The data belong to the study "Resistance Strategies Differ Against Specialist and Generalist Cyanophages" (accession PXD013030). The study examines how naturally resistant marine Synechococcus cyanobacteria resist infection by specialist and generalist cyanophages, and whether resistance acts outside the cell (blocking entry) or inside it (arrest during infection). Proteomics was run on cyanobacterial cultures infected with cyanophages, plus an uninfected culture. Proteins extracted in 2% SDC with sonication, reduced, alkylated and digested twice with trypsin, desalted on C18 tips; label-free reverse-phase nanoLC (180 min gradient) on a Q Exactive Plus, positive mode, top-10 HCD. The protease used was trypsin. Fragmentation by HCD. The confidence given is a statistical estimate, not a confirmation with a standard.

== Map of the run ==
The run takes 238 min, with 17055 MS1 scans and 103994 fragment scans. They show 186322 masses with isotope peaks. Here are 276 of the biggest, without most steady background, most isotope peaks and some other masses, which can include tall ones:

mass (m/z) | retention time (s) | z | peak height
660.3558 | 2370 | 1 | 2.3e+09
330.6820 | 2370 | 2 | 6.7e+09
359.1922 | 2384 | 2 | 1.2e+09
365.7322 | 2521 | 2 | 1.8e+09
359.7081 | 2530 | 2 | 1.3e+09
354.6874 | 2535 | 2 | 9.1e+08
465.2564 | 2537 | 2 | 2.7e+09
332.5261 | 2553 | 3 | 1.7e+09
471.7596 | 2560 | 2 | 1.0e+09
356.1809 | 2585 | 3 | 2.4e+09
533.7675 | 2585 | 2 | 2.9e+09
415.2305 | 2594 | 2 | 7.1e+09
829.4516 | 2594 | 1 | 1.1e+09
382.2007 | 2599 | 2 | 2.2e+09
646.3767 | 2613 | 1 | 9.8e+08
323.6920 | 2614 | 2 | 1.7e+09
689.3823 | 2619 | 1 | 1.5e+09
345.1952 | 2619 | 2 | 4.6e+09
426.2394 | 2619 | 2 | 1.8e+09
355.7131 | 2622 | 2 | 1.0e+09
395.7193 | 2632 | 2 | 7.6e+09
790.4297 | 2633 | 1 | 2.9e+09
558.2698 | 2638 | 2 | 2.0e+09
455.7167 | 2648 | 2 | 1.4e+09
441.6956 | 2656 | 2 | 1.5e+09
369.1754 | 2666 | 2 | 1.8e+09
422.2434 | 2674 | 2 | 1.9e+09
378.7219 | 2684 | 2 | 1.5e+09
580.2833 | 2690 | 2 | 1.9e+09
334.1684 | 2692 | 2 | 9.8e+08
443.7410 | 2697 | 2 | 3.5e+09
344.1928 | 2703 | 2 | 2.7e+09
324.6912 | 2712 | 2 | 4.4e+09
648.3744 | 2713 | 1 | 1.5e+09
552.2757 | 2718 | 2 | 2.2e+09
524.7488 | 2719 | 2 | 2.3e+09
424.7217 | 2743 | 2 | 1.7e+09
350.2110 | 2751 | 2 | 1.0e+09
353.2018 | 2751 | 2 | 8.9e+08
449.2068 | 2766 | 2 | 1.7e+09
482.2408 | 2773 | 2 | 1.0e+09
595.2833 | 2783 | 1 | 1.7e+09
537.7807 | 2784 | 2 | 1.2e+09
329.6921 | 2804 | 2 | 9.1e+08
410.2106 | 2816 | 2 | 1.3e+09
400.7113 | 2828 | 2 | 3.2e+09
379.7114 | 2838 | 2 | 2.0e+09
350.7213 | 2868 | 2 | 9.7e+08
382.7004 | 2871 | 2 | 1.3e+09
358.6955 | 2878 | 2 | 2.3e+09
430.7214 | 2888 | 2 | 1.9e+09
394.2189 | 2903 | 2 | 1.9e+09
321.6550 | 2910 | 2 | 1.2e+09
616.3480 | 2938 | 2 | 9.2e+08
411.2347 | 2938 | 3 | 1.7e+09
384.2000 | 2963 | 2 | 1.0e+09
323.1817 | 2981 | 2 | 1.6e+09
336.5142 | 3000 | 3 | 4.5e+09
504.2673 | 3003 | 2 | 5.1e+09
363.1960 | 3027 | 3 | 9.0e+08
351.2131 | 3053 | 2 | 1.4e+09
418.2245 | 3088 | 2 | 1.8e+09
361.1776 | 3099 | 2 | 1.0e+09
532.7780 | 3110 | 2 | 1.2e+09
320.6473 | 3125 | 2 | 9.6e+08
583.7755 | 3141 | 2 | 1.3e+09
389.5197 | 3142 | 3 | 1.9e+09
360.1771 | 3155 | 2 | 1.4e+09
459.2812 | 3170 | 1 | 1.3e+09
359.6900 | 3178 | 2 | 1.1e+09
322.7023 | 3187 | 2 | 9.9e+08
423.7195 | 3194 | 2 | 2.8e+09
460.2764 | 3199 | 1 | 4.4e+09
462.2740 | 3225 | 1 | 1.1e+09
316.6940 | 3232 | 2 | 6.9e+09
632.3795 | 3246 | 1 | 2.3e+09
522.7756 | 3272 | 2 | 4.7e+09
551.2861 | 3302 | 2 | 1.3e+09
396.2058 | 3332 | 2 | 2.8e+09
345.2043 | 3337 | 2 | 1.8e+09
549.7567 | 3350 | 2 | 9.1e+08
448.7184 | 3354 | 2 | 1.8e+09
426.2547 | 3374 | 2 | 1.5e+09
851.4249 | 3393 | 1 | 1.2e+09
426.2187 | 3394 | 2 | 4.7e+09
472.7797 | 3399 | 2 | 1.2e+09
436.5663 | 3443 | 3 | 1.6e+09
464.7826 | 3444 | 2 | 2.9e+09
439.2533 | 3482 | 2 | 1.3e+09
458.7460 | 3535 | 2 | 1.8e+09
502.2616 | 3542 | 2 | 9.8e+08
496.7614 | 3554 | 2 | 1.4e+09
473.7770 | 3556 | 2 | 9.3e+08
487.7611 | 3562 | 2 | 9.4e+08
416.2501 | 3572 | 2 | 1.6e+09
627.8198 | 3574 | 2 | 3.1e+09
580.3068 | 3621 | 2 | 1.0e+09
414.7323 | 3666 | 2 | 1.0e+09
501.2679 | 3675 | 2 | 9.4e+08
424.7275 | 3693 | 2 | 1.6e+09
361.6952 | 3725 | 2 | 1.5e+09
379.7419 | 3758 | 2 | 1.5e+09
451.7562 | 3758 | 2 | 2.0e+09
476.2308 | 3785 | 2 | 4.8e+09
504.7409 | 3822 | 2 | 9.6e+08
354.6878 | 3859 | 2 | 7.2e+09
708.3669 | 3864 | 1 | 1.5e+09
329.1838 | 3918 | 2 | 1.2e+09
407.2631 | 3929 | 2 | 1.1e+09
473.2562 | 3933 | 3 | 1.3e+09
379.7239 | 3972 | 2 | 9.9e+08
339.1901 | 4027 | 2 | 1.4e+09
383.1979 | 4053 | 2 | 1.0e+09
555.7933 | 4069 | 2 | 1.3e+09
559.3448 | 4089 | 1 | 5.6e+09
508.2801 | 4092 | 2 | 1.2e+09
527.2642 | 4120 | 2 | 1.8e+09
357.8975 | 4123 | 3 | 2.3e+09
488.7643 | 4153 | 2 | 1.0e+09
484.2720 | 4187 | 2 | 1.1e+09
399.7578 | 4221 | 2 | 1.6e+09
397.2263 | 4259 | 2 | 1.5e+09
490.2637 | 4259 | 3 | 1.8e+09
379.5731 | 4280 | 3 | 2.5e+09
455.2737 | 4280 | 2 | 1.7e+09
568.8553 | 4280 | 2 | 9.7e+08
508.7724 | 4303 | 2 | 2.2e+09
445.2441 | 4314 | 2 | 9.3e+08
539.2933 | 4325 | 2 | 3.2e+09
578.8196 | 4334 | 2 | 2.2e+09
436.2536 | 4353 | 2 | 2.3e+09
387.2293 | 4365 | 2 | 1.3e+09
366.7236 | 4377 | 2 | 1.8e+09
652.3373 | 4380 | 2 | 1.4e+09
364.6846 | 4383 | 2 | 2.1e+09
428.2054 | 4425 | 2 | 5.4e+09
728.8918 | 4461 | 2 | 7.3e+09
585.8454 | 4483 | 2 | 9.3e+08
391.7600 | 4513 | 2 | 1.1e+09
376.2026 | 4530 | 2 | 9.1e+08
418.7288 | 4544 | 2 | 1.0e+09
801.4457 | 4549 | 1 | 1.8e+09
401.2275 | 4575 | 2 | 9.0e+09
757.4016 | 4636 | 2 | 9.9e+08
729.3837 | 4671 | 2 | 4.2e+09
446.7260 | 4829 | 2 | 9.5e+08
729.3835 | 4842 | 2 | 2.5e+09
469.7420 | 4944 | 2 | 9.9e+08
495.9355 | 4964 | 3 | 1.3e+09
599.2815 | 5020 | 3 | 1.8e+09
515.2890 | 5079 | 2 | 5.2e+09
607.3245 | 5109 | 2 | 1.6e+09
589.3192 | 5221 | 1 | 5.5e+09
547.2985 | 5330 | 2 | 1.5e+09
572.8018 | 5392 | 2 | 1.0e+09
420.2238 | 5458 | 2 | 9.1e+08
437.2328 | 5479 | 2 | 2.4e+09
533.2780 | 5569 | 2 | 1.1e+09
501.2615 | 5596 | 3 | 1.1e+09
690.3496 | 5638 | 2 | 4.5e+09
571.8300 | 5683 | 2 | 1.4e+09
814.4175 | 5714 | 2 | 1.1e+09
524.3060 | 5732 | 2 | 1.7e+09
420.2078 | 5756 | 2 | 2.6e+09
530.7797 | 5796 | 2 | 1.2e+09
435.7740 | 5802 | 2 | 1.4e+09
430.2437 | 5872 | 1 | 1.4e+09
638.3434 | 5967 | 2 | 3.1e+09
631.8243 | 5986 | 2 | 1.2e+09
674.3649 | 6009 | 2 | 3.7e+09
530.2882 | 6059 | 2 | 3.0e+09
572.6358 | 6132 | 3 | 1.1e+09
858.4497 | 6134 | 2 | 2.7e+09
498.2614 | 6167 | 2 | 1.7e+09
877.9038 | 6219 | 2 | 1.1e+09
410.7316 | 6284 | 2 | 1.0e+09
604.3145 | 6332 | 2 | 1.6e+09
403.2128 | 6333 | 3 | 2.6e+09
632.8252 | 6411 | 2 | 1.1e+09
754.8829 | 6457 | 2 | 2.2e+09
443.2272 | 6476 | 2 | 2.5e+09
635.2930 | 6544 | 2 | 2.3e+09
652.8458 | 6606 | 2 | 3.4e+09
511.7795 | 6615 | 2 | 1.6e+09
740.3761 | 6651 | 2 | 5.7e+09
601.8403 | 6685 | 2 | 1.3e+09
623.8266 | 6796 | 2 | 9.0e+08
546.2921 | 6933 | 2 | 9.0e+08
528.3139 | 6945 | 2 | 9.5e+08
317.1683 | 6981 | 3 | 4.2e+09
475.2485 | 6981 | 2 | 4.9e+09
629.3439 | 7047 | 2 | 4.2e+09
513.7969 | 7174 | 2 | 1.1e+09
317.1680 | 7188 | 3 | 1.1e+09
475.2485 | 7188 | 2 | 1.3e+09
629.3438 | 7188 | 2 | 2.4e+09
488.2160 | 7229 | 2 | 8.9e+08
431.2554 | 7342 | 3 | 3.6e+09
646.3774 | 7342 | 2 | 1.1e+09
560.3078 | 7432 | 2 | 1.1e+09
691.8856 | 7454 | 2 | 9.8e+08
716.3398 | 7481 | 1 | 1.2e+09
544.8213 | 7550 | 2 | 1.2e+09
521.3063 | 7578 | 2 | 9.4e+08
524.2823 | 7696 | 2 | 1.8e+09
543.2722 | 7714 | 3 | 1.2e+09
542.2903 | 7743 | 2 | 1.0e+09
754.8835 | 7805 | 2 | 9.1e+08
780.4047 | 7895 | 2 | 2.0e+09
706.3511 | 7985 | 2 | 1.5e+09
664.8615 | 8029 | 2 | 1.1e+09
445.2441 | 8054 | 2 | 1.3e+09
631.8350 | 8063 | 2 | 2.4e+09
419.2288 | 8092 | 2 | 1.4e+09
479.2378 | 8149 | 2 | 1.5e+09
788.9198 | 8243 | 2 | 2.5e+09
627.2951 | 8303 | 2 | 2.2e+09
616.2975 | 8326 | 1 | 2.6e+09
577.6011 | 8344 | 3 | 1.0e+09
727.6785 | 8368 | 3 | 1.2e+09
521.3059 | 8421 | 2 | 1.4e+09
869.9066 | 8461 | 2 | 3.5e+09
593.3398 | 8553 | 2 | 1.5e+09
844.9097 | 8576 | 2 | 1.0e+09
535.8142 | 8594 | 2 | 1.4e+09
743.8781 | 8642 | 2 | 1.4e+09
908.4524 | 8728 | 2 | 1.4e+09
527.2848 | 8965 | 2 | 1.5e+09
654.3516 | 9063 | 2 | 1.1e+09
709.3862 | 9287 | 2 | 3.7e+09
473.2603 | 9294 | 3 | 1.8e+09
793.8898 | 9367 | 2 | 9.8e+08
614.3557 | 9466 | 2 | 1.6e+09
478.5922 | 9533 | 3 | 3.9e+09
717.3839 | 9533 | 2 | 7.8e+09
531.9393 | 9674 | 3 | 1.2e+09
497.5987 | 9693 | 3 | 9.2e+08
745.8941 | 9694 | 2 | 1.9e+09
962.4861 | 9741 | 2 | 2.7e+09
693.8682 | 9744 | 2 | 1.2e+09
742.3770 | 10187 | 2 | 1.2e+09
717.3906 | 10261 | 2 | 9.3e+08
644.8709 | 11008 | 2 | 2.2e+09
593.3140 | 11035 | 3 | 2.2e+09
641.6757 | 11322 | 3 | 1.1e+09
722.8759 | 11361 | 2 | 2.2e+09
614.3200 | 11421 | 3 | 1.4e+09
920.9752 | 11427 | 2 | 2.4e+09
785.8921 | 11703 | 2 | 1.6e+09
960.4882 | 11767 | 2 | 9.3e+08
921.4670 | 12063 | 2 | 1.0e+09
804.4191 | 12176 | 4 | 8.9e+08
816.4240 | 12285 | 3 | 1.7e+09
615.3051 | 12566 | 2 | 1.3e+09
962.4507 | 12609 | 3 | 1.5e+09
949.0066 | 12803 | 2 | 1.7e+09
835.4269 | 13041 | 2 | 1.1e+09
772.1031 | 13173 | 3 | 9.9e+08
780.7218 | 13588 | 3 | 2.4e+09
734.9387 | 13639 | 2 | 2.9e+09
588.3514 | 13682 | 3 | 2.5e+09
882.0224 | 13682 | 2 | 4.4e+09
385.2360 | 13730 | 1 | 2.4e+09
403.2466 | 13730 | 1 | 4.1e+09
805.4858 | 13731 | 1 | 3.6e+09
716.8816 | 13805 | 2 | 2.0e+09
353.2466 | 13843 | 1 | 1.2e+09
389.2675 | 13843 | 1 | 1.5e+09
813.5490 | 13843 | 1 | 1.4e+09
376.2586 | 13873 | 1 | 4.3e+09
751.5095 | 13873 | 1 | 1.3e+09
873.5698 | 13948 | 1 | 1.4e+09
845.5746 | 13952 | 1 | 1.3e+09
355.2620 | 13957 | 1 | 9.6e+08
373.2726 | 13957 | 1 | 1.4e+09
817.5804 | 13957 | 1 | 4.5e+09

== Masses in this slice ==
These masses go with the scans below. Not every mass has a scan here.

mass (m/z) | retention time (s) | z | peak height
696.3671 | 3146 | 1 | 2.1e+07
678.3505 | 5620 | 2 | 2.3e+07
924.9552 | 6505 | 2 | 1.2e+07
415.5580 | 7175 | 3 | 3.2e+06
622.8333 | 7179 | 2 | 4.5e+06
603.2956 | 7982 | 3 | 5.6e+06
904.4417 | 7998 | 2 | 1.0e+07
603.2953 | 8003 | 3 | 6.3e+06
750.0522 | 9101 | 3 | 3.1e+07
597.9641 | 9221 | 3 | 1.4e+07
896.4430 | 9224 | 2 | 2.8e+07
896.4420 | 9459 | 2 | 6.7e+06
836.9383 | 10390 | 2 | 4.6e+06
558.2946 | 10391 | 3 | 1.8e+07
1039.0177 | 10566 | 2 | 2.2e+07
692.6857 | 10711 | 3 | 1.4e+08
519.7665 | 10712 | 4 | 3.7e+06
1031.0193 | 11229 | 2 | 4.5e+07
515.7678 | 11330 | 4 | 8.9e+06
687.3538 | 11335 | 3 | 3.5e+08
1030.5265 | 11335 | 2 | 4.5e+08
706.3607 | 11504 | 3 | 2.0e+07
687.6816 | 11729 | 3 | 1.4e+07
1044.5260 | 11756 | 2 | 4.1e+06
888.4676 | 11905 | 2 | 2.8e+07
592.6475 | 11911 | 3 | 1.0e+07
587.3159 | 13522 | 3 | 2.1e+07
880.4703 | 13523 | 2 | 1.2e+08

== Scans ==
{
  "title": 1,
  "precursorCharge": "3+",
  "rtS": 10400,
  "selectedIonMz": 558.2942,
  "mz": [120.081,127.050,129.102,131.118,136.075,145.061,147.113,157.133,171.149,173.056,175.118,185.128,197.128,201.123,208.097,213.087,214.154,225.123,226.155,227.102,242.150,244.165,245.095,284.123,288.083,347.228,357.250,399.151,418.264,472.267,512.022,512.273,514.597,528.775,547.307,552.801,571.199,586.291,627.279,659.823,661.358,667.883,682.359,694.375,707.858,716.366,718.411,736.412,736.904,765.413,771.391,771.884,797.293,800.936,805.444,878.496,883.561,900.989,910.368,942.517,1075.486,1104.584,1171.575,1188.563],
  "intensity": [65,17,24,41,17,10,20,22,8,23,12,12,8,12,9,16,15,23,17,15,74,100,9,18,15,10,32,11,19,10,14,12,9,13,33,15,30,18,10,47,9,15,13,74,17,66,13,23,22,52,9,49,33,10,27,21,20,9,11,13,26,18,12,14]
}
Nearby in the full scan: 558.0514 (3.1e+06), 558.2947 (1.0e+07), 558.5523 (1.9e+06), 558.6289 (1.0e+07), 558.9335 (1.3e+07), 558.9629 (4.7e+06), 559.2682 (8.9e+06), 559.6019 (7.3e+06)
Hits:
  IQIFDNHSFVDLPK: confident, 99%
Assignments: 120.081 immonium F; 129.102 y1-H2O; 147.113 y1; 214.154 a2; 225.123 b2-NH3; 226.155 y2-H2O; 242.150 b2; 244.165 y2; 357.250 y3; 528.775 y9^2+; 586.291 y10^2+; 659.823 y11^2+; 707.858 y12-NH3^2+; 716.366 y12^2+; 718.411 y6; 771.391 y13-H2O^2+; 771.884 y13-NH3^2+; 805.444 y7; 1171.575 y10
Another precursor seems to contribute: GDDPDAPELAFEASLK (3+, m/z 558.93): 173.056 b2; 288.083 b3; 347.228 y3; 418.264 y4; 547.307 y5; 571.199 b6; 694.375 y6; 765.413 y7; 797.293 b8; 878.496 y8

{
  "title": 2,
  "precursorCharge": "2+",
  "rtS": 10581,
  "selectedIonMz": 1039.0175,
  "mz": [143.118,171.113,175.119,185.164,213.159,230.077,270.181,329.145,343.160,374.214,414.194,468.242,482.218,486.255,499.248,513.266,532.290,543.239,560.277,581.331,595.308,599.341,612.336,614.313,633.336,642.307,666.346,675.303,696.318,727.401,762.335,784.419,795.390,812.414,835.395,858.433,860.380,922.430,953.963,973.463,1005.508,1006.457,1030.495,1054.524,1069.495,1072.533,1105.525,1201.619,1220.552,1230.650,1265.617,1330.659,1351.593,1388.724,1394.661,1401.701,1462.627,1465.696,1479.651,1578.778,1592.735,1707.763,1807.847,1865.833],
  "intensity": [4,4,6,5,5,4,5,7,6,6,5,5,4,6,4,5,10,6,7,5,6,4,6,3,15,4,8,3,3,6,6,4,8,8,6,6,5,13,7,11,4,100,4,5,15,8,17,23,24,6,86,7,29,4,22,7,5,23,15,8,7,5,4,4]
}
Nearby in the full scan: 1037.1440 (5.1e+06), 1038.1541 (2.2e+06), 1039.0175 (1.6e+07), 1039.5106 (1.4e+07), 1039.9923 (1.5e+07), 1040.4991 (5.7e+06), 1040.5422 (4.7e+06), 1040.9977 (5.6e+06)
Hits:
  GIVN[Deamidated]NLAEPVFSSDTPM[Oxidation]IR: likely, 70%
  GIVNN[Deamidated]LAEPVFSSDTPM[Oxidation]IR: unlikely, 25%
Assignments for the leading candidate: 143.118 a2; 171.113 b2; 175.119 y1; 185.164 internal IV-CO; 213.159 internal IV; 230.077 internal N[Deamidated]N; 270.181 b3; 329.145 internal VN[Deamidated]N; 343.160 internal N[Deamidated]NL; 414.194 internal N[Deamidated]NLA; 499.248 b5; 532.290 y4; 595.308 b6-NH3; 612.336 b6; 633.336 y5; 666.346 b7-NH3; 784.419 a8; 795.390 b8-NH3; 812.414 b8; 835.395 y7; 858.433 y8-CH4SO; 922.430 y8; 953.963 y17^2+; 1030.495 precursor-NH3^2+; 1069.495 y9; 1201.619 y11-CH4SO; 1265.617 y11; 1330.659 y12-CH4SO; 1394.661 y12; 1401.701 y13-CH4SO; 1465.696 y13; 1578.778 y14; 1807.847 y16

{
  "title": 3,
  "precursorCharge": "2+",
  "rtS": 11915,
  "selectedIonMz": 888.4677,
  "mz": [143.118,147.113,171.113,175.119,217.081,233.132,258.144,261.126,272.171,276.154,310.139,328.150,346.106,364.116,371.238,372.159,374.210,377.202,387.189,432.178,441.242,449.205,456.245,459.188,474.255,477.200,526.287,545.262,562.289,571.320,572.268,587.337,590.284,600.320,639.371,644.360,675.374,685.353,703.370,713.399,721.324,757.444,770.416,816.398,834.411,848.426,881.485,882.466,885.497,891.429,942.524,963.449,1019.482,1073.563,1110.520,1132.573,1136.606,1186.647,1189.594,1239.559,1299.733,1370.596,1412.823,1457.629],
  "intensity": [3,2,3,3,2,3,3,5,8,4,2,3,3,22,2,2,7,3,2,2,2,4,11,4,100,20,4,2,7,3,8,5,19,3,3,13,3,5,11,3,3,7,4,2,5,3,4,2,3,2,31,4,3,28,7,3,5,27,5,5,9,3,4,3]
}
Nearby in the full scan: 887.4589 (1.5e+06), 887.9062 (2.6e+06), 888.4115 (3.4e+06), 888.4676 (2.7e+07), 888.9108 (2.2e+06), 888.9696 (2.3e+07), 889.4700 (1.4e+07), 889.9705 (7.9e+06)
Hits:
  SEM[Oxidation]LLLMGQLGIPTEK: confident, 99%
Assignments: 147.113 y1; 217.081 b2; 233.132 internal M[Oxidation]L-CO; 258.144 y2-H2O; 261.126 internal M[Oxidation]L; 276.154 y2; 310.139 internal PTE-H2O; 328.150 internal PTE; 346.106 b3-H2O; 364.116 b3; 374.210 internal M[Oxidation]LL; 377.202 y3; 449.205 a4; 456.245 y4-H2O; 459.188 b4-H2O; 474.255 y4; 477.200 b4; 526.287 b5-CH4SO; 562.289 a5; 572.268 b5-H2O; 587.337 y5; 590.284 b5; 639.371 b6-CH4SO; 644.360 y6; 675.374 a6; 685.353 b6-H2O; 703.370 b6; 757.444 y7; 816.398 b7-H2O; 834.411 b7; 885.497 y8; 891.429 b8; 942.524 y9; 1019.482 b9; 1073.563 y10; 1132.573 b10; 1186.647 y11; 1189.594 b11; 1299.733 y12; 1412.823 y13
Another precursor seems to contribute: GIFSMEFDNYAEVPR (2+, m/z 887.91): 171.113 b2; 175.119 y1; 272.171 y2; 371.238 y3; 571.320 y5; 848.426 y7; 963.449 y8; 1110.520 y9; 1239.559 y10; 1370.596 y11; 1457.629 y12

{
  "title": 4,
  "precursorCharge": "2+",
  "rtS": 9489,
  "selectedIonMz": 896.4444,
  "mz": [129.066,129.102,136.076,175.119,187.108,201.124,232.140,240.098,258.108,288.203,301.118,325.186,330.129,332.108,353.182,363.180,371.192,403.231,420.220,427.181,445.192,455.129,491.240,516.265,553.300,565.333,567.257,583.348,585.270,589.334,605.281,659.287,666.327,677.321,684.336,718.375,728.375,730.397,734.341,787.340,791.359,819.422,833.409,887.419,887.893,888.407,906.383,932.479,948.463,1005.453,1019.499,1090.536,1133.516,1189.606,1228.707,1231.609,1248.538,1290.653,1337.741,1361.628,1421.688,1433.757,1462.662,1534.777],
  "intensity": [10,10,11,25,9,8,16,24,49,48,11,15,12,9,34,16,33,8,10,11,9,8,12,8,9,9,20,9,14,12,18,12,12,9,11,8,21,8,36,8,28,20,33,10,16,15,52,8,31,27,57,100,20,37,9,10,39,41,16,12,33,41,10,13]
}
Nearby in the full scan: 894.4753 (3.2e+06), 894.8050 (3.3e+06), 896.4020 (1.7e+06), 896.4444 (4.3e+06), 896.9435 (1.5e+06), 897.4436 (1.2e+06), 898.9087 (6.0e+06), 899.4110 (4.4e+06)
Hits:
  EQIMTVAAETESVDIR: confident, 99%
Assignments: 175.119 y1; 187.108 internal SV; 201.124 internal TV; 240.098 b2-H2O; 258.108 b2; 288.203 y2; 353.182 b3-H2O; 371.192 b3; 403.231 y3; 585.270 b5-H2O; 589.334 y5; 684.336 b6-H2O; 718.375 y6; 819.422 y7; 948.463 y8; 1019.499 y9; 1090.536 y10; 1189.606 y11; 1290.653 y12; 1421.688 y13; 1534.777 y14

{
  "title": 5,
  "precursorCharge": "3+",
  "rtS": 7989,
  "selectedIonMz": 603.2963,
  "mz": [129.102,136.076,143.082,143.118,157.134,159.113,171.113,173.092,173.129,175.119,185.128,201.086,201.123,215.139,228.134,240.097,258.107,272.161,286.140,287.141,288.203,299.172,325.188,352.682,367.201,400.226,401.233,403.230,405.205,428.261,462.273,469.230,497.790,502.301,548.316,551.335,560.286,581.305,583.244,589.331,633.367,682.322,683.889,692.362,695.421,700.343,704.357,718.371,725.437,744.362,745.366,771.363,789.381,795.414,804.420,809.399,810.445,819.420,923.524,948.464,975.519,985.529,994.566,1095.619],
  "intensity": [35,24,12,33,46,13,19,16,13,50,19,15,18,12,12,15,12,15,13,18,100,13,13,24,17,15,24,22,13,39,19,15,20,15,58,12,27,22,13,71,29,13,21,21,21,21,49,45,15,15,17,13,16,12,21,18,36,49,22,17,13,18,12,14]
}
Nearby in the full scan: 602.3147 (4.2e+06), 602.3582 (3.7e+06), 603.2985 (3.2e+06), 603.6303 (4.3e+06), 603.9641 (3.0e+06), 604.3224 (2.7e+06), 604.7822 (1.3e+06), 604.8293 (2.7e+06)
Compared with scan 4, this peptide measures about 15.99 Da heavier. The peaks in common include scan 4's b2, y1, y2, y3, y5, y6, y7 and y8.
Hits:
  EQIM[Oxidation]TVAAETESVDIR: confident, 99%
Assignments: 175.119 y1; 240.097 b2-H2O; 258.107 b2; 272.161 internal TVA; 288.203 y2; 403.230 y3; 502.301 y4; 589.331 y5; 718.371 y6; 771.363 b7-H2O; 789.381 b7; 819.420 y7; 948.464 y8

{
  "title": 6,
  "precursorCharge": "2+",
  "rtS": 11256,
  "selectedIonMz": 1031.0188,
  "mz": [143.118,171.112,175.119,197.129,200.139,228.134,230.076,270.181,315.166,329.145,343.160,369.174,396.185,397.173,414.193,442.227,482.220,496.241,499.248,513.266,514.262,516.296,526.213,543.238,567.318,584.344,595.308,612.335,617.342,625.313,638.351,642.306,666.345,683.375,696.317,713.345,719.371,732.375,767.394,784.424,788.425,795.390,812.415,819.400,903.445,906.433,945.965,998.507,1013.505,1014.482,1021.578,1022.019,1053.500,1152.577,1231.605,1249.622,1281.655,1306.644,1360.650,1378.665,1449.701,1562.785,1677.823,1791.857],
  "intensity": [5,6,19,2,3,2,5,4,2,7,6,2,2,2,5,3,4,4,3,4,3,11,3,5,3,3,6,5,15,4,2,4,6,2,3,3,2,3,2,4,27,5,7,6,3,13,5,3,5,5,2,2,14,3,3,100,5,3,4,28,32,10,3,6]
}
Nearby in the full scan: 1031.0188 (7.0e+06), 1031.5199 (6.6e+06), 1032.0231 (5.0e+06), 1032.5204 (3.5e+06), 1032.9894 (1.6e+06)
Hits:
  GIVNN[Deamidated]LAEPVFSSDTPMIR: possible, 60%
  GIVN[Deamidated]NLAEPVFSSDTPMIR: possible, 40%
Assignments for the leading candidate: 143.118 a2; 171.112 b2; 175.119 y1; 197.129 internal PV; 230.076 internal NN[Deamidated]; 270.181 b3; 329.145 internal VNN[Deamidated]; 343.160 internal NN[Deamidated]L; 442.227 internal IVNN[Deamidated]; 482.220 b5-NH3; 499.248 b5; 516.296 y4; 595.308 b6-NH3; 612.335 b6; 617.342 y5; 625.313 y11^2+; 666.345 b7-NH3; 683.375 b7; 732.375 y6; 784.424 a8; 795.390 b8-NH3; 812.415 b8; 819.400 y7; 906.433 y8; 945.965 y17^2+; 1022.019 precursor-H2O^2+; 1053.500 y9; 1152.577 y10; 1231.605 y11-H2O; 1249.622 y11; 1360.650 y12-H2O; 1378.665 y12; 1449.701 y13; 1562.785 y14; 1677.823 y15; 1791.857 y16

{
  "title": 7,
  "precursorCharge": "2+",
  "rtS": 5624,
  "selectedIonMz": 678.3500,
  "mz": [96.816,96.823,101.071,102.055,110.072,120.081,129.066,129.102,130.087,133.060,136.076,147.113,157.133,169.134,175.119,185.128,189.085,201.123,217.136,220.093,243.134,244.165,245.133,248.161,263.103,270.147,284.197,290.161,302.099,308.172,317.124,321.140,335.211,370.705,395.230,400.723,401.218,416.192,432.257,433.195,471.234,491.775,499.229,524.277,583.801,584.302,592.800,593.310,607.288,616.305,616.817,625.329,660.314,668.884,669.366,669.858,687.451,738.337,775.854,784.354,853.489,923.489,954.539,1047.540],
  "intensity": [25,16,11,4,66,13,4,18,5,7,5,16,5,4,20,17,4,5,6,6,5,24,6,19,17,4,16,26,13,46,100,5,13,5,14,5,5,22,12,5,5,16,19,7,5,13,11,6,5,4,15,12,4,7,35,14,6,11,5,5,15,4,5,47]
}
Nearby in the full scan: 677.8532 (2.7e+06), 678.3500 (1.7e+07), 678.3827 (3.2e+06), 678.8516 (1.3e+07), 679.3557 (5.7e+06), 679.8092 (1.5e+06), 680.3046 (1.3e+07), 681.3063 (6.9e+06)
Hits:
  GIHPLVMETETK picked at isotope +1: probable, 90%
Assignments: 102.055 immonium E; 110.072 immonium H; 129.102 y1-H2O; 130.087 y1-NH3; 147.113 y1; 248.161 y2; 290.161 b3-H2O; 308.172 b3; 524.277 y9^2+; 583.801 y10-H2O^2+; 584.302 y10-H2O^2+ isotope; 592.800 y10^2+; 607.288 y5; 738.337 y6; 1047.540 y9

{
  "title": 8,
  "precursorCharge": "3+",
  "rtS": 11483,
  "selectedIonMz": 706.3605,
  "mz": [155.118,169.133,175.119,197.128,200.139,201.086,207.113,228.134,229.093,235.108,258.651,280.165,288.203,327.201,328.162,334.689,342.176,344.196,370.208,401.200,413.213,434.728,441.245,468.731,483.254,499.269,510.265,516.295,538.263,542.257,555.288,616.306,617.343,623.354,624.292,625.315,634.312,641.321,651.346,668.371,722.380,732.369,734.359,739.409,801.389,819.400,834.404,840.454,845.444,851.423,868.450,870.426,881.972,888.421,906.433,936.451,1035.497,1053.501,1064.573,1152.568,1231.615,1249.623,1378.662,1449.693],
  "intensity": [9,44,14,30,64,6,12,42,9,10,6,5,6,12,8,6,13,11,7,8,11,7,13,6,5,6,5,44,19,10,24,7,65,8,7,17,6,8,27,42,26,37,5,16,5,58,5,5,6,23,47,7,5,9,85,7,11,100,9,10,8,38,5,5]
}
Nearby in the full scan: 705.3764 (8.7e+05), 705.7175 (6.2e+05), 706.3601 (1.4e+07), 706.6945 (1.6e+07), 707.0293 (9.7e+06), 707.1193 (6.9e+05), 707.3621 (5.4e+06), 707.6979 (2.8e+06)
Hits:
  [Carbamidomethyl]-GIVNNLAEPVFSSDTPMIR: unlikely, 30%
  something unlisted: likely, 70%
Assignments: 169.133 internal PV-CO; 175.119 y1; 197.128 internal PV; 200.139 a2; 201.086 internal AE; 207.113 internal FS-CO; 228.134 b2; 229.093 internal NN; 235.108 internal FS; 258.651 y4^2+; 288.203 y2; 327.201 b3; 328.162 internal VNN; 342.176 internal NNL; 344.196 internal PVF; 401.200 y7-H2O^2+; 413.213 internal NNLA; 441.245 b4; 499.269 y4-NH3; 516.295 y4; 538.263 b5-NH3; 555.288 b5; 616.306 y11-H2O^2+; 617.343 y5; 625.315 y11^2+; 651.346 b6-NH3; 668.371 b6; 722.380 b7-NH3; 732.369 y6; 739.409 b7; 801.389 y7-H2O; 819.400 y7; 840.454 a8; 851.423 b8-NH3; 868.450 b8; 888.421 y8-H2O; 906.433 y8; 1035.497 y9-H2O; 1053.501 y9; 1064.573 b10; 1152.568 y10; 1231.615 y11-H2O; 1249.623 y11; 1378.662 y12; 1449.693 y13

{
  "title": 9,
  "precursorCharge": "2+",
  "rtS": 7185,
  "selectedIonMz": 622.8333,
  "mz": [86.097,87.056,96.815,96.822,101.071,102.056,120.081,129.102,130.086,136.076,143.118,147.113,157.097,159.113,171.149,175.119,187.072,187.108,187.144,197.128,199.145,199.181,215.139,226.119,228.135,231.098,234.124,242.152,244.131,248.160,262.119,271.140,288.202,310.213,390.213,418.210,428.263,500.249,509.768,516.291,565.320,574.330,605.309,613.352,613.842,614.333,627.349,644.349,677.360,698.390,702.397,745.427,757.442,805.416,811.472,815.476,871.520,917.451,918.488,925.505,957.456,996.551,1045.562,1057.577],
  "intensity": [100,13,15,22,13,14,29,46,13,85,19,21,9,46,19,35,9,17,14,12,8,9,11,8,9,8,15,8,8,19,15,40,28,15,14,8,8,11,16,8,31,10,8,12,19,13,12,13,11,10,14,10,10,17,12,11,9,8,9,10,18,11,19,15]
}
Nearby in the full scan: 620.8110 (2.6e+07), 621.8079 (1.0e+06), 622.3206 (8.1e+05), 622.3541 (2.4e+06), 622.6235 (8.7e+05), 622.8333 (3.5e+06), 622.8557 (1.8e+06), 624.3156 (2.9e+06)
Hits:
  DRLDSAIGEIR: unlikely, 35%
  something unlisted: likely, 65%
Assignments: 86.097 immonium L/I; 102.056 immonium E; 175.119 y1; 242.152 internal AIG; 288.202 y2; 500.249 b4; 565.320 y10^2+; 745.427 y7; 957.456 b9
Another precursor seems to contribute: LRLEDAINATK (2+, m/z 622.35): 147.113 y1; 248.160 y2; 627.349 b5; 811.472 b7; 925.505 b8; 996.551 b9

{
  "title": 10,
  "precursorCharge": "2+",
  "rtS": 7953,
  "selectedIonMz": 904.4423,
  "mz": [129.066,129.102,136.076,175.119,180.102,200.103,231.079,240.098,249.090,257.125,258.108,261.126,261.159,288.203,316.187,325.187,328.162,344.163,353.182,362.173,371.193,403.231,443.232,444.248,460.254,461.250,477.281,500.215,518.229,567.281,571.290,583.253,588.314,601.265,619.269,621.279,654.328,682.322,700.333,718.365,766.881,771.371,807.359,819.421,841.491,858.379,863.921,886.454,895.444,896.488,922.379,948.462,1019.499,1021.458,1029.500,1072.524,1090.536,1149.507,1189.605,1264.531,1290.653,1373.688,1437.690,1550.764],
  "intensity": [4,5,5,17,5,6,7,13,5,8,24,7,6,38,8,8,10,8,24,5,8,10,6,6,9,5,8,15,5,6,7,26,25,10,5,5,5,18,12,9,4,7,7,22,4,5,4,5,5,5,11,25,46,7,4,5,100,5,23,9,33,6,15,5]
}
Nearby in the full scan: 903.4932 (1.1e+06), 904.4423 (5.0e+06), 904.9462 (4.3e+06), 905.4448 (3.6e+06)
The same neutral mass as scan 5, at another charge. The peaks in common include that scan's b2, y1, y2, y3, y6, y7 and y8.
Hits:
  EQIM[Oxidation]TVAAETESVDIR: confident, 99%
Assignments: 175.119 y1; 231.079 internal M[Oxidation]T-H2O; 240.098 b2-H2O; 249.090 internal M[Oxidation]T; 258.108 b2; 261.126 internal IM[Oxidation]; 288.203 y2; 344.163 internal IM[Oxidation]T-H2O; 353.182 b3-H2O; 362.173 internal IM[Oxidation]T; 371.193 b3; 403.231 y3; 500.215 b4-H2O; 518.229 b4; 601.265 b5-H2O; 619.269 b5; 700.333 b6-H2O; 718.365 y6; 766.881 y14-H2O^2+; 771.371 b7-H2O; 819.421 y7; 895.444 precursor-H2O^2+; 948.462 y8; 1019.499 y9; 1072.524 y10-H2O; 1090.536 y10; 1189.605 y11; 1290.653 y12; 1373.688 y13-CH4SO; 1437.690 y13; 1550.764 y14

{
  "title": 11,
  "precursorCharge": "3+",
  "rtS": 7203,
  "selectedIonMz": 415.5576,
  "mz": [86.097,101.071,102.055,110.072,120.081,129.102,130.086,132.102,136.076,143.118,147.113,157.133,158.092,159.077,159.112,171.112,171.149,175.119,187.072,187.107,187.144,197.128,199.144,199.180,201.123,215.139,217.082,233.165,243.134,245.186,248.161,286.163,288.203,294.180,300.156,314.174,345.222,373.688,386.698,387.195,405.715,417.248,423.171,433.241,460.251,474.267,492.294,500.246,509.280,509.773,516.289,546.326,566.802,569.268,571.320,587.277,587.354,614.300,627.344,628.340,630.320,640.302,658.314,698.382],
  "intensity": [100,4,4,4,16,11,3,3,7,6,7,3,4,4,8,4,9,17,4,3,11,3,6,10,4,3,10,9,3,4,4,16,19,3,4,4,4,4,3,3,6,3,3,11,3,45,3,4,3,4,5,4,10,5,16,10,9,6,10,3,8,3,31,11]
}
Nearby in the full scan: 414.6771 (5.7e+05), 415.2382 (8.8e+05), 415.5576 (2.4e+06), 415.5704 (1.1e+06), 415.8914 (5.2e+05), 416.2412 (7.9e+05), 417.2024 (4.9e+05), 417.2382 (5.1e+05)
Hits:
  DRLDSAIGEIR: confident, 98%
Assignments: 86.097 immonium L/I; 102.055 immonium E; 143.118 internal IG-CO; 158.092 y1-NH3; 159.077 internal SA; 171.112 internal IG; 175.119 y1; 187.072 internal GE; 215.139 internal EI-CO; 243.134 internal EI; 288.203 y2; 294.180 y5^2+; 300.156 internal IGE; 417.248 y3; 474.267 y4; 500.246 b4; 569.268 b5-H2O; 587.277 b5; 587.354 y5; 630.320 a6; 640.302 b6-H2O; 658.314 b6
Another precursor seems to contribute: LRLEDAINATK (3+, m/z 415.24): 147.113 y1; 248.161 y2; 433.241 y4; 546.326 y5; 627.344 b5; 698.382 b6

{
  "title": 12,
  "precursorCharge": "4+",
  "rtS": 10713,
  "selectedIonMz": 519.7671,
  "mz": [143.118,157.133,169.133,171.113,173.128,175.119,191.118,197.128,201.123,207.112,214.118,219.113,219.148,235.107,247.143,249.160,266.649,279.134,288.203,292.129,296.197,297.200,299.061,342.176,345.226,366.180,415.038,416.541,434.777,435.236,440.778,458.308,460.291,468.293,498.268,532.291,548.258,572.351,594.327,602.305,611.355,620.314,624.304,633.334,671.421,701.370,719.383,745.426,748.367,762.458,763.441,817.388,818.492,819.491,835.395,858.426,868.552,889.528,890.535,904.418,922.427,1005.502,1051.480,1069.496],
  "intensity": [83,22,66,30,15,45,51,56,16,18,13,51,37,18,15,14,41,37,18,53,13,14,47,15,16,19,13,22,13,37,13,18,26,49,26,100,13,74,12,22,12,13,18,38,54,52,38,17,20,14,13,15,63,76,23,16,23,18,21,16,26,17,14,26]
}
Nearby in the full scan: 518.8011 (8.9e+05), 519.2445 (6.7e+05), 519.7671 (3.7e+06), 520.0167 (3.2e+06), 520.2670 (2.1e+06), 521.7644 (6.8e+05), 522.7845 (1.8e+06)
Hits:
  GIVNNLAEPVFSSDTPM[Oxidation]IR: confident, 99%
Assignments: 143.118 a2; 171.113 b2; 175.119 y1; 266.649 y4^2+; 288.203 y2; 342.176 internal NNL; 435.236 y3; 468.293 y4-CH4SO; 498.268 b5; 532.291 y4; 594.327 b6-NH3; 611.355 b6; 624.304 y11-H2O^2+; 633.334 y5; 748.367 y6; 817.388 y7-H2O; 835.395 y7; 858.426 y8-CH4SO; 904.418 y8-H2O; 922.427 y8; 1005.502 y9-CH4SO; 1051.480 y9-H2O; 1069.496 y9

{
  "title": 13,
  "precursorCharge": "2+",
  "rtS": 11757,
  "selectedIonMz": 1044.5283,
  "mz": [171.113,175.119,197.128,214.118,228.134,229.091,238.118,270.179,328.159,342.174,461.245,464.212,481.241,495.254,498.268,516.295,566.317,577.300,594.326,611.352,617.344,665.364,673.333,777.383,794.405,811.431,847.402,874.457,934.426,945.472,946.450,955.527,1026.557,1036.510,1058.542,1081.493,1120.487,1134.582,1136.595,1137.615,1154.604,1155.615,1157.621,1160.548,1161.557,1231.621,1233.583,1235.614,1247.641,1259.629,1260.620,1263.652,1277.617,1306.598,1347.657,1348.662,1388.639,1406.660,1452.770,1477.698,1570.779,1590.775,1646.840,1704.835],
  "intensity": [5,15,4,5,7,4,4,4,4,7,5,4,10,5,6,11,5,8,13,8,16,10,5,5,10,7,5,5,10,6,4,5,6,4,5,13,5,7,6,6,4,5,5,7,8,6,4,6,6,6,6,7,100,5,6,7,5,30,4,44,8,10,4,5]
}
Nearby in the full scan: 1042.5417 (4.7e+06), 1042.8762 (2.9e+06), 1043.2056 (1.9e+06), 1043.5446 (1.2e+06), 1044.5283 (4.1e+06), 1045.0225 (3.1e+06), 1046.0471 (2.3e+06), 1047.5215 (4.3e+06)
Compared with scan 12, the neutral mass is about 12.00 Da heavier. The peaks in common include scan 12's b2, b5, b6 and y1. Shifted by that mass: that scan's y7 to 847.402, y8 to 934.426, y9 to 1081.493.
Hits:
  GIVNNLAEPVFSS[Formyl]DTPMIR: likely, 80%
  GIVNNLAEPVFS[Formyl]SDTPMIR: unlikely, 5%
  something unlisted: unlikely, 15%
Assignments for the leading candidate: 171.113 b2; 175.119 y1; 197.128 internal PV; 214.118 internal VN; 228.134 internal NL; 229.091 internal NN; 270.179 b3; 328.159 internal VNN; 481.241 b5-NH3; 498.268 b5; 516.295 y4; 594.326 b6-NH3; 611.352 b6; 617.344 y5; 665.364 b7-NH3; 794.405 b8-NH3; 811.431 b8; 847.402 y7; 934.426 y8; 1081.493 y9; 1136.595 b11-H2O; 1154.604 b11; 1155.615 b11 isotope; 1277.617 y11; 1388.639 y12-H2O; 1406.660 y12; 1477.698 y13; 1590.775 y14; 1704.835 y15

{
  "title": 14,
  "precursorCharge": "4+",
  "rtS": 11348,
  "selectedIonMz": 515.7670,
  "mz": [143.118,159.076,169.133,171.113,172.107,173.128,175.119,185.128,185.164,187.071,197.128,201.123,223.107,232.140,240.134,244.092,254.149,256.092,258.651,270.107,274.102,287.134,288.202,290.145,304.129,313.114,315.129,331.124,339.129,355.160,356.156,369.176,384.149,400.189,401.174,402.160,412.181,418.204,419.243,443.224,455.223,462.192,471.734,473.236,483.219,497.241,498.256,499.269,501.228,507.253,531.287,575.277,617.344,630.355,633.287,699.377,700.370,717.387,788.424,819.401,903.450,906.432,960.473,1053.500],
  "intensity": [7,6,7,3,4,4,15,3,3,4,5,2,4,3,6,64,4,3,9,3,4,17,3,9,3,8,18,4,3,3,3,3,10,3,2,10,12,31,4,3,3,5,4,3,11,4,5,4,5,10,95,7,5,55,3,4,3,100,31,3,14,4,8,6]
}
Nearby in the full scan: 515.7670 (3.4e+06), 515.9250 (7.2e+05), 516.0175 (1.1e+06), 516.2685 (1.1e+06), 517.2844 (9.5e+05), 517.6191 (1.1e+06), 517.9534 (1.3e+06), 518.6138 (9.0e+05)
Against scan 12, the neutral mass is about 16.00 Da lighter. Recurring here: scan 12's b2, y1 and y2. Moved by the same mass, divided by the ion's charge: scan 12's y3 to 419.243, y4^2+ to 258.651, y5 to 617.344, y7 to 819.401, y8 to 906.432.
Hits:
  GIVNNLAEPVFSSDTPMIR: probable, 90%
Assignments: 143.118 a2; 171.113 b2; 175.119 y1; 258.651 y4^2+; 288.202 y2; 419.243 y3; 499.269 y4-NH3; 617.344 y5; 819.401 y7; 906.432 y8; 1053.500 y9

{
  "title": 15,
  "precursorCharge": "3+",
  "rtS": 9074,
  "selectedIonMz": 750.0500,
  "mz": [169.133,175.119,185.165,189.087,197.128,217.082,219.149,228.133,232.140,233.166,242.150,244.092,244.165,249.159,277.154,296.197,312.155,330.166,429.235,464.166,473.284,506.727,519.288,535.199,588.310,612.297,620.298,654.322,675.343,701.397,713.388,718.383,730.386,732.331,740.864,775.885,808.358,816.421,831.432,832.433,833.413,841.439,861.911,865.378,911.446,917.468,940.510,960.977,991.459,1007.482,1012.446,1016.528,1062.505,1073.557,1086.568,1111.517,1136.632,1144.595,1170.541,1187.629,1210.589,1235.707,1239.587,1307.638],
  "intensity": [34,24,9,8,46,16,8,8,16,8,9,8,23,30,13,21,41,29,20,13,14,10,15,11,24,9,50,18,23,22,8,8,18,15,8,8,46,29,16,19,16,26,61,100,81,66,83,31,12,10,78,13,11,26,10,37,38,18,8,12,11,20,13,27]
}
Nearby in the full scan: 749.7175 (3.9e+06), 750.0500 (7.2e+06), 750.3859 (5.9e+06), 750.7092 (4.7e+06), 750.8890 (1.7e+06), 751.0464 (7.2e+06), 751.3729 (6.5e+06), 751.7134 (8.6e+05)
Hits:
  LYPANATTNSAAGVTDLDQIGR: probable, 90%
Assignments: 175.119 y1; 232.140 y2; 249.159 a2; 277.154 b2; 473.284 y4; 588.310 y5; 701.397 y6; 816.421 y7; 917.468 y8; 1016.528 y9; 1073.557 y10; 1144.595 y11

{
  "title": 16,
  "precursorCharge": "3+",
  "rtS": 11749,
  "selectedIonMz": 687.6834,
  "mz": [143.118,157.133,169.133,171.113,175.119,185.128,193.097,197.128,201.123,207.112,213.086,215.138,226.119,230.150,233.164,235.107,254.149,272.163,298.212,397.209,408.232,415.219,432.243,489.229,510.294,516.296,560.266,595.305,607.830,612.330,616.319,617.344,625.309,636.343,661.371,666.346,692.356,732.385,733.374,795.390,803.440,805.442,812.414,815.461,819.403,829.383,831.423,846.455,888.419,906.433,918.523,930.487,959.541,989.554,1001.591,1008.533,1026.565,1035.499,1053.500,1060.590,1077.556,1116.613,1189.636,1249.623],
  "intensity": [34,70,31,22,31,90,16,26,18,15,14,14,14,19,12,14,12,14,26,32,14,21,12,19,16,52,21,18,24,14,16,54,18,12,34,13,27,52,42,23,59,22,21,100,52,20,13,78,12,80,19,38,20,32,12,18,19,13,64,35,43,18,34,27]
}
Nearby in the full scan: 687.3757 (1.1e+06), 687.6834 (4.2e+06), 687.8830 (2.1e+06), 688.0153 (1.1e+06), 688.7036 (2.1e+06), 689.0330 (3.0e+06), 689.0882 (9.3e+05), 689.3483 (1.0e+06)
Compared with scan 14, the neutral mass is about 0.99 Da heavier. The peaks in common include scan 14's b2, y1, y5, y7, y8 and y9.
Hits:
  GIVN[Deamidated]NLAEPVFSSDTPMIR: likely, 80%
  GIVNN[Deamidated]LAEPVFSSDTPMIR: unlikely, 20%
Assignments for the leading candidate: 143.118 a2; 171.113 b2; 175.119 y1; 397.209 internal AEPV; 516.296 y4; 595.305 b6-NH3; 612.330 b6; 617.344 y5; 625.309 y11^2+; 666.346 b7-NH3; 795.390 b8-NH3; 812.414 b8; 819.403 y7; 888.419 y8-H2O; 906.433 y8; 1008.533 b10; 1035.499 y9-H2O; 1053.500 y9; 1249.623 y11

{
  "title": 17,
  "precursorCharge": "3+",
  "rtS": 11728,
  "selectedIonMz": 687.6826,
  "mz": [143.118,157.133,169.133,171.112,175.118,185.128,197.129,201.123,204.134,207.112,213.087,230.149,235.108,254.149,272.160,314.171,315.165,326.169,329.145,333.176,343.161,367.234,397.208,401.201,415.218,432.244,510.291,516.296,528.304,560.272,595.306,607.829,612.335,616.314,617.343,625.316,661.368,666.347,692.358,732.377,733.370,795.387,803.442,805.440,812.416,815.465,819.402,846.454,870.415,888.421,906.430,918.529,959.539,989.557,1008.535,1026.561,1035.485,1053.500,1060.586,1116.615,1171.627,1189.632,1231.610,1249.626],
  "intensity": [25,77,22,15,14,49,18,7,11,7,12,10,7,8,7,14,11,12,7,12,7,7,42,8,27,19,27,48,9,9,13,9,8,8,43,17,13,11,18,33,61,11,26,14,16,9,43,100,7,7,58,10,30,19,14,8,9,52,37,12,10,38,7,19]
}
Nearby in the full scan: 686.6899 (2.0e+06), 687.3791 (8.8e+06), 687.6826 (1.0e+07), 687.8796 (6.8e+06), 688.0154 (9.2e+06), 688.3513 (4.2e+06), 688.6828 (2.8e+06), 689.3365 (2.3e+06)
Against scan 14, the neutral mass is about 0.99 Da heavier. The peaks in common include that scan's b2, y1, y5, y7, y8 and y9.
Hits:
  GIVN[Deamidated]NLAEPVFSSDTPMIR: likely, 75%
  GIVNN[Deamidated]LAEPVFSSDTPMIR: unlikely, 20%
Assignments for the leading candidate: 143.118 a2; 171.112 b2; 175.118 y1; 314.171 internal LAE; 326.169 internal EPV; 329.145 internal VN[Deamidated]N; 343.161 internal N[Deamidated]NL; 397.208 internal AEPV; 401.201 y7-H2O^2+; 516.296 y4; 595.306 b6-NH3; 612.335 b6; 616.314 y11-H2O^2+; 617.343 y5; 625.316 y11^2+; 666.347 b7-NH3; 732.377 y6; 795.387 b8-NH3; 812.416 b8; 819.402 y7; 888.421 y8-H2O; 906.430 y8; 1008.535 b10; 1035.485 y9-H2O; 1053.500 y9; 1231.610 y11-H2O; 1249.626 y11

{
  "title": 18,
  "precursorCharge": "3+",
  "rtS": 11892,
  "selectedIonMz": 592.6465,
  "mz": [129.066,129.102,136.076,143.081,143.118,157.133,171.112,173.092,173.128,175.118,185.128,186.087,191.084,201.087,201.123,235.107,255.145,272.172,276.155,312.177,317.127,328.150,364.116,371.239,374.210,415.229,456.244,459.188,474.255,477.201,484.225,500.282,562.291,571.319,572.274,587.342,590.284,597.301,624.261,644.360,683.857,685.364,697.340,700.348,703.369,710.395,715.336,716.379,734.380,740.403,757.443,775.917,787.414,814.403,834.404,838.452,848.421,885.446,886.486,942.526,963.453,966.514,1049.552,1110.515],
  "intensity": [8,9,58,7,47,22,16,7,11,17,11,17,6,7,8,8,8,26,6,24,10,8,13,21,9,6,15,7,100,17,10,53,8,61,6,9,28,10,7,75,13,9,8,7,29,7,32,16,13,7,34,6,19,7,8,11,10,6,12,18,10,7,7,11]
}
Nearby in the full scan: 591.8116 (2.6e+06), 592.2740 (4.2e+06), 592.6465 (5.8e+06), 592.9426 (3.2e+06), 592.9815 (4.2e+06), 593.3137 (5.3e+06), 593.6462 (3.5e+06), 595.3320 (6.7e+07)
The same neutral mass as scan 3, in a different charge state and at about the same time. The peaks in common include scan 3's b6, b7, y2, y4, y5, y6, y7 and y9.
Hits:
  SEM[Oxidation]LLLMGQLGIPTEK: confident, 99%
Assignments: 129.102 y1-H2O; 276.155 y2; 317.127 internal MGQ; 328.150 internal PTE; 364.116 b3; 374.210 internal M[Oxidation]LL; 456.244 y4-H2O; 459.188 b4-H2O; 474.255 y4; 477.201 b4; 562.291 a5; 572.274 b5-H2O; 587.342 y5; 590.284 b5; 644.360 y6; 685.364 b6-H2O; 703.369 b6; 757.443 y7; 834.404 b7; 942.526 y9
Another precursor seems to contribute: GIFSMEFDNYAEVPR (3+, m/z 592.27): 171.112 b2; 175.118 y1; 272.172 y2; 371.239 y3; 500.282 y4; 571.319 y5; 734.380 y6; 848.421 y7; 963.453 y8; 1110.515 y9

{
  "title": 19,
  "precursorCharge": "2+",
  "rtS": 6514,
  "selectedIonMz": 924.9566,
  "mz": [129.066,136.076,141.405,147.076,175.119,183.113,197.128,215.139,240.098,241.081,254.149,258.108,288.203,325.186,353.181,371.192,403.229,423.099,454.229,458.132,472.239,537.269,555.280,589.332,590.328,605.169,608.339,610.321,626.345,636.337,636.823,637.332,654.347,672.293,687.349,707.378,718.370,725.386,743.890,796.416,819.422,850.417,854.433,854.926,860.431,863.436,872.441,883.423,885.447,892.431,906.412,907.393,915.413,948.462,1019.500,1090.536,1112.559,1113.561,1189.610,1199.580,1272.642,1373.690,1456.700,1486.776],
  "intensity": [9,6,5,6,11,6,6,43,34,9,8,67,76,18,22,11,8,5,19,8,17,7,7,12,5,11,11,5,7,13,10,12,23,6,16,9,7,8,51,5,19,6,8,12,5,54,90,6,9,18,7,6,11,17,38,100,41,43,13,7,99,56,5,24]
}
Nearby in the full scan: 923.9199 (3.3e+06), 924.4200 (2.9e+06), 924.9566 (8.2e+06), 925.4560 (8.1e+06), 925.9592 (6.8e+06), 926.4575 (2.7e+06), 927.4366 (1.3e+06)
Relative to scan 4, this peptide measures about 57.02 Da heavier. The peaks in common include that scan's y3, y5, y6, y7, y8, y9, y10 and y11.
Hits:
  EQIM[Carbamidomethyl]TVAAETESVDIR: possible, 60%
  EQITM[Carbamidomethyl]VAAETESVDIR: unlikely, 15%
  something unlisted: unlikely, 25%
Assignments for the leading candidate: 175.119 y1; 240.098 b2-H2O; 241.081 b2-NH3; 258.108 b2; 288.203 y2; 353.181 b3-H2O; 371.192 b3; 403.229 y3; 589.332 y5; 636.823 y12-H2O^2+; 718.370 y6; 819.422 y7; 860.431 y15^2+; 948.462 y8; 1019.500 y9; 1090.536 y10; 1189.610 y11; 1272.642 y12-H2O

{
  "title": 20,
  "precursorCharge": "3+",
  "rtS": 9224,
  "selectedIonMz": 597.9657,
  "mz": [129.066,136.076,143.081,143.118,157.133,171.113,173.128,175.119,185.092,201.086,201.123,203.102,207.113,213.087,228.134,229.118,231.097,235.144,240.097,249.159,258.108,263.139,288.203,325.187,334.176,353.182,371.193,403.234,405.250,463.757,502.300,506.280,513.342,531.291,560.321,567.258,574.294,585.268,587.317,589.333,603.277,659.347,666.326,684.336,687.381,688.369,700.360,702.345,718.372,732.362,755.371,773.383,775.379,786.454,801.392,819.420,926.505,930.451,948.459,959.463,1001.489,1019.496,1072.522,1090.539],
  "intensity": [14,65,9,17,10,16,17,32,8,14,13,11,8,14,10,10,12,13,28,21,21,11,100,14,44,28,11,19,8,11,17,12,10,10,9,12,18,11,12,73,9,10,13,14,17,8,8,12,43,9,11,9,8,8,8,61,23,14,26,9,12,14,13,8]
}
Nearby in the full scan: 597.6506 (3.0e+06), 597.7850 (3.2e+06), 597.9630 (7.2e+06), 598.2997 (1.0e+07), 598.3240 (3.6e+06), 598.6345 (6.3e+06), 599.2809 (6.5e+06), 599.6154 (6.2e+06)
Same neutral mass as scan 4, in a different charge state, but 4 min earlier. The peaks in common include scan 4's y2, y3, y5, y6, y7, y8, y9 and y10.
Hits:
  EQIMTVAAETESVDIR: confident, 99%
Assignments: 143.081 internal AA; 143.118 internal VA-CO; 171.113 internal VA; 173.128 internal TV-CO; 175.119 y1; 201.086 internal AE; 201.123 internal TV; 203.102 internal ET-CO; 213.087 internal ET-H2O; 229.118 internal DI; 231.097 internal ET; 240.097 b2-H2O; 258.108 b2; 288.203 y2; 353.182 b3-H2O; 371.193 b3; 403.234 y3; 502.300 y4; 585.268 b5-H2O; 589.333 y5; 603.277 b5; 684.336 b6-H2O; 700.360 y6-H2O; 702.345 b6; 718.372 y6; 755.371 b7-H2O; 773.383 b7; 819.420 y7; 930.451 y8-H2O; 948.459 y8; 1001.489 y9-H2O; 1019.496 y9; 1072.522 y10-H2O; 1090.539 y10

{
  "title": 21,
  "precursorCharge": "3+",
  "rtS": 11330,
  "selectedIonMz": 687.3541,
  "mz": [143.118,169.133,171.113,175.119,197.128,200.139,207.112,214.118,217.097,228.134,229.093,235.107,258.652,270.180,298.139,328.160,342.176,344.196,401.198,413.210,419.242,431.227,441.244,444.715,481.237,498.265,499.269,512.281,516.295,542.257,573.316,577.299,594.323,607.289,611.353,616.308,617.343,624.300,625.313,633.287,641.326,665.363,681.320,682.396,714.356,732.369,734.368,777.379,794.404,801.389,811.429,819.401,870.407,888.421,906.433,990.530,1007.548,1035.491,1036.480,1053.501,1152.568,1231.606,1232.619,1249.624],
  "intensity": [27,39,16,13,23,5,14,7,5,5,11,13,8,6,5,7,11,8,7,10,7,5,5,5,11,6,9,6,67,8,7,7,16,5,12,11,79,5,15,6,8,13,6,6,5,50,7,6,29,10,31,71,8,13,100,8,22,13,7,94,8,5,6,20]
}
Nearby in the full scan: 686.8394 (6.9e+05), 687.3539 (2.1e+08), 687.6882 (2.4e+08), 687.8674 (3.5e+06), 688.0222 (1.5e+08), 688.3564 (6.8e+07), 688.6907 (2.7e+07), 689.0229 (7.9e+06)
The same neutral mass as scan 14, at another charge and at about the same time. Shared peaks include that scan's b2, y1, y3, y4^2+, y5, y7, y8 and y9.
Hits:
  GIVNNLAEPVFSSDTPMIR: confident, 99%
Assignments: 143.118 a2; 169.133 internal PV-CO; 171.113 b2; 175.119 y1; 197.128 internal PV; 200.139 internal NL-CO; 207.112 internal FS-CO; 214.118 internal VN; 217.097 internal FS-H2O; 228.134 internal NL; 229.093 internal NN; 235.107 internal FS; 258.652 y4^2+; 270.180 b3; 298.139 internal AEP; 328.160 internal VNN; 342.176 internal NNL; 344.196 internal PVF; 401.198 y7-H2O^2+; 419.242 y3; 431.227 internal PVFS; 441.244 internal IVNN; 444.715 y8-H2O^2+; 481.237 b5-NH3; 498.265 b5; 499.269 y4-NH3; 516.295 y4; 594.323 b6-NH3; 611.353 b6; 616.308 y11-H2O^2+; 617.343 y5; 625.313 y11^2+; 633.287 internal PVFSSD; 665.363 b7-NH3; 681.320 y12-NH3^2+; 714.356 y6-H2O; 732.369 y6; 794.404 b8-NH3; 801.389 y7-H2O; 811.429 b8; 819.401 y7; 888.421 y8-H2O; 906.433 y8; 990.530 b10-NH3; 1007.548 b10; 1035.491 y9-H2O; 1036.480 y9-NH3; 1053.501 y9; 1152.568 y10; 1231.606 y11-H2O; 1232.619 y11-H2O isotope; 1249.624 y11

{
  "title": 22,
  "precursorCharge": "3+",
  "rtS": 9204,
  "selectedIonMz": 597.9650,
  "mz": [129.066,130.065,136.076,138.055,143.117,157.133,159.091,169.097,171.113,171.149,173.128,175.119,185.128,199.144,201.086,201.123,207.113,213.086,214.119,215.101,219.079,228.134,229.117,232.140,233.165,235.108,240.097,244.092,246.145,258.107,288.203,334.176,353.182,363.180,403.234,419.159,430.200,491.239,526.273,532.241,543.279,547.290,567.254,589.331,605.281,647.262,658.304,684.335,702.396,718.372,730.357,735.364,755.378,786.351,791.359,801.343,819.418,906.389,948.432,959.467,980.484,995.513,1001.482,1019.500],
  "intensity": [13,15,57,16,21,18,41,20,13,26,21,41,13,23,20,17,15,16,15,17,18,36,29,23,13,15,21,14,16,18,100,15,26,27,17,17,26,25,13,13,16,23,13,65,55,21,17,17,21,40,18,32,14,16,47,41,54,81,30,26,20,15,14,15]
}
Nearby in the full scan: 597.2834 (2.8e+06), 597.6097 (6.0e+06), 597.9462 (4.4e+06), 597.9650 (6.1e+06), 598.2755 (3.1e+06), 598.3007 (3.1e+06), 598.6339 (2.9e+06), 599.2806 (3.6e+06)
Same neutral mass as scan 4, in a different charge state, but 5 min earlier. Shared peaks include that scan's b2, y1, y2, y3, y5, y6, y7 and y9.
Hits:
  EQIMTVAAETESVDIR: confident, 99%
Assignments: 175.119 y1; 240.097 b2-H2O; 258.107 b2; 288.203 y2; 353.182 b3-H2O; 403.234 y3; 589.331 y5; 684.335 b6-H2O; 718.372 y6; 755.378 b7-H2O; 819.418 y7; 1001.482 y9-H2O; 1019.500 y9
Another precursor seems to contribute: VNDTLDQVDWNQMGR (3+, m/z 597.61): 214.119 b2; 232.140 y2; 363.180 y3; 491.239 y4; 543.279 b5; 605.281 y5; 658.304 b6; 791.359 y6; 906.389 y7

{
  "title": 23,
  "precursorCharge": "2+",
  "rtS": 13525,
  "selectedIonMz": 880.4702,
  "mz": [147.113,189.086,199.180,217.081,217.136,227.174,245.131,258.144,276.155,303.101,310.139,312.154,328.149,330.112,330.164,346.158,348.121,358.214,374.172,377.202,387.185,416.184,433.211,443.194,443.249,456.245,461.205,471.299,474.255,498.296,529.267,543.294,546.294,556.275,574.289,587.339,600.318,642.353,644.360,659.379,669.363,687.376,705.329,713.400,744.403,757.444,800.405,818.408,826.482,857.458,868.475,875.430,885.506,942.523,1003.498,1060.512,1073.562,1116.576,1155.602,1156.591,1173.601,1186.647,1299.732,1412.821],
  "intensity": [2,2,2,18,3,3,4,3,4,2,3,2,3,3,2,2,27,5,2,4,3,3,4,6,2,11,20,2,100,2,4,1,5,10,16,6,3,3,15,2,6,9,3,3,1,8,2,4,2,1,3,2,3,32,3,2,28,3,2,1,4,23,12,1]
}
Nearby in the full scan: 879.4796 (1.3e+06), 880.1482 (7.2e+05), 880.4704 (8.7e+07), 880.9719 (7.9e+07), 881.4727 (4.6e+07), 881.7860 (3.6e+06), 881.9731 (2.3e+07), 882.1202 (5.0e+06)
Compared with scan 18, the neutral mass is about 15.99 Da lighter. The peaks in common include scan 18's y2, y4, y5, y6, y7 and y9. Shifted by that mass: that scan's b3 to 348.121, b4 to 461.205, b5 to 574.289, b6 to 687.376, b7 to 818.408.
Hits:
  SEMLLLMGQLGIPTEK: confident, 99%
Assignments: 147.113 y1; 189.086 a2; 199.180 internal LL-CO; 217.081 b2; 217.136 internal ML-CO; 227.174 internal LL; 245.131 internal ML; 258.144 y2-H2O; 276.155 y2; 310.139 internal PTE-H2O; 328.149 internal PTE; 330.112 b3-H2O; 348.121 b3; 358.214 internal MLL; 374.172 internal EML; 377.202 y3; 433.211 a4; 443.194 b4-H2O; 456.245 y4-H2O; 461.205 b4; 471.299 internal MLLL; 474.255 y4; 546.294 a5; 556.275 b5-H2O; 574.289 b5; 587.339 y5; 644.360 y6; 659.379 a6; 669.363 b6-H2O; 687.376 b6; 757.444 y7; 800.405 b7-H2O; 818.408 b7; 868.475 y8-NH3; 875.430 b8; 885.506 y8; 942.523 y9; 1003.498 b9; 1073.562 y10; 1116.576 b10; 1173.601 b11; 1186.647 y11; 1299.732 y12; 1412.821 y13

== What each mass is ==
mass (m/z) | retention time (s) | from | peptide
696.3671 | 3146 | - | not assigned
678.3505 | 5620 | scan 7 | GIHPLVMETETK picked at isotope +1
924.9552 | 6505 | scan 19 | EQIM[Carbamidomethyl]TVAAETESVDIR (uncertain)
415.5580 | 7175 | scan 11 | DRLDSAIGEIR
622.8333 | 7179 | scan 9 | DRLDSAIGEIR (only a guess)
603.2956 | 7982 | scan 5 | EQIM[Oxidation]TVAAETESVDIR
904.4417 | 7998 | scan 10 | EQIM[Oxidation]TVAAETESVDIR
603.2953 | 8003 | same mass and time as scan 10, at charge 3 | EQIM[Oxidation]TVAAETESVDIR
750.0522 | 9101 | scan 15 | LYPANATTNSAAGVTDLDQIGR
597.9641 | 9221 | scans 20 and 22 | EQIMTVAAETESVDIR
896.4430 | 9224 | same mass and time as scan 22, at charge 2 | EQIMTVAAETESVDIR
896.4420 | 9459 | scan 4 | EQIMTVAAETESVDIR
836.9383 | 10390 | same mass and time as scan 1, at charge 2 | IQIFDNHSFVDLPK
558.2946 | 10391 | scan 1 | IQIFDNHSFVDLPK
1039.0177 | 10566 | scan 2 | GIVN[Deamidated]NLAEPVFSSDTPM[Oxidation]IR (site uncertain)
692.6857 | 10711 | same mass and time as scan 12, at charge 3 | GIVNNLAEPVFSSDTPM[Oxidation]IR
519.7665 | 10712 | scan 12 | GIVNNLAEPVFSSDTPM[Oxidation]IR
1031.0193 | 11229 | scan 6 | GIVNN[Deamidated]LAEPVFSSDTPMIR (site uncertain)
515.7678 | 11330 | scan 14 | GIVNNLAEPVFSSDTPMIR
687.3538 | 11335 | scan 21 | GIVNNLAEPVFSSDTPMIR
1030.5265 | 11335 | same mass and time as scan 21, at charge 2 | GIVNNLAEPVFSSDTPMIR
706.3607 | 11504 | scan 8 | [Carbamidomethyl]-GIVNNLAEPVFSSDTPMIR (only a guess)
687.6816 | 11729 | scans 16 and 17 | GIVN[Deamidated]NLAEPVFSSDTPMIR (site uncertain)
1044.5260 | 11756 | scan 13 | GIVNNLAEPVFSS[Formyl]DTPMIR (site uncertain)
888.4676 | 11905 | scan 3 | SEM[Oxidation]LLLMGQLGIPTEK
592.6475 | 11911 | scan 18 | SEM[Oxidation]LLLMGQLGIPTEK
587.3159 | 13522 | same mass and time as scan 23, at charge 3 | SEMLLLMGQLGIPTEK
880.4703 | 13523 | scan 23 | SEMLLLMGQLGIPTEK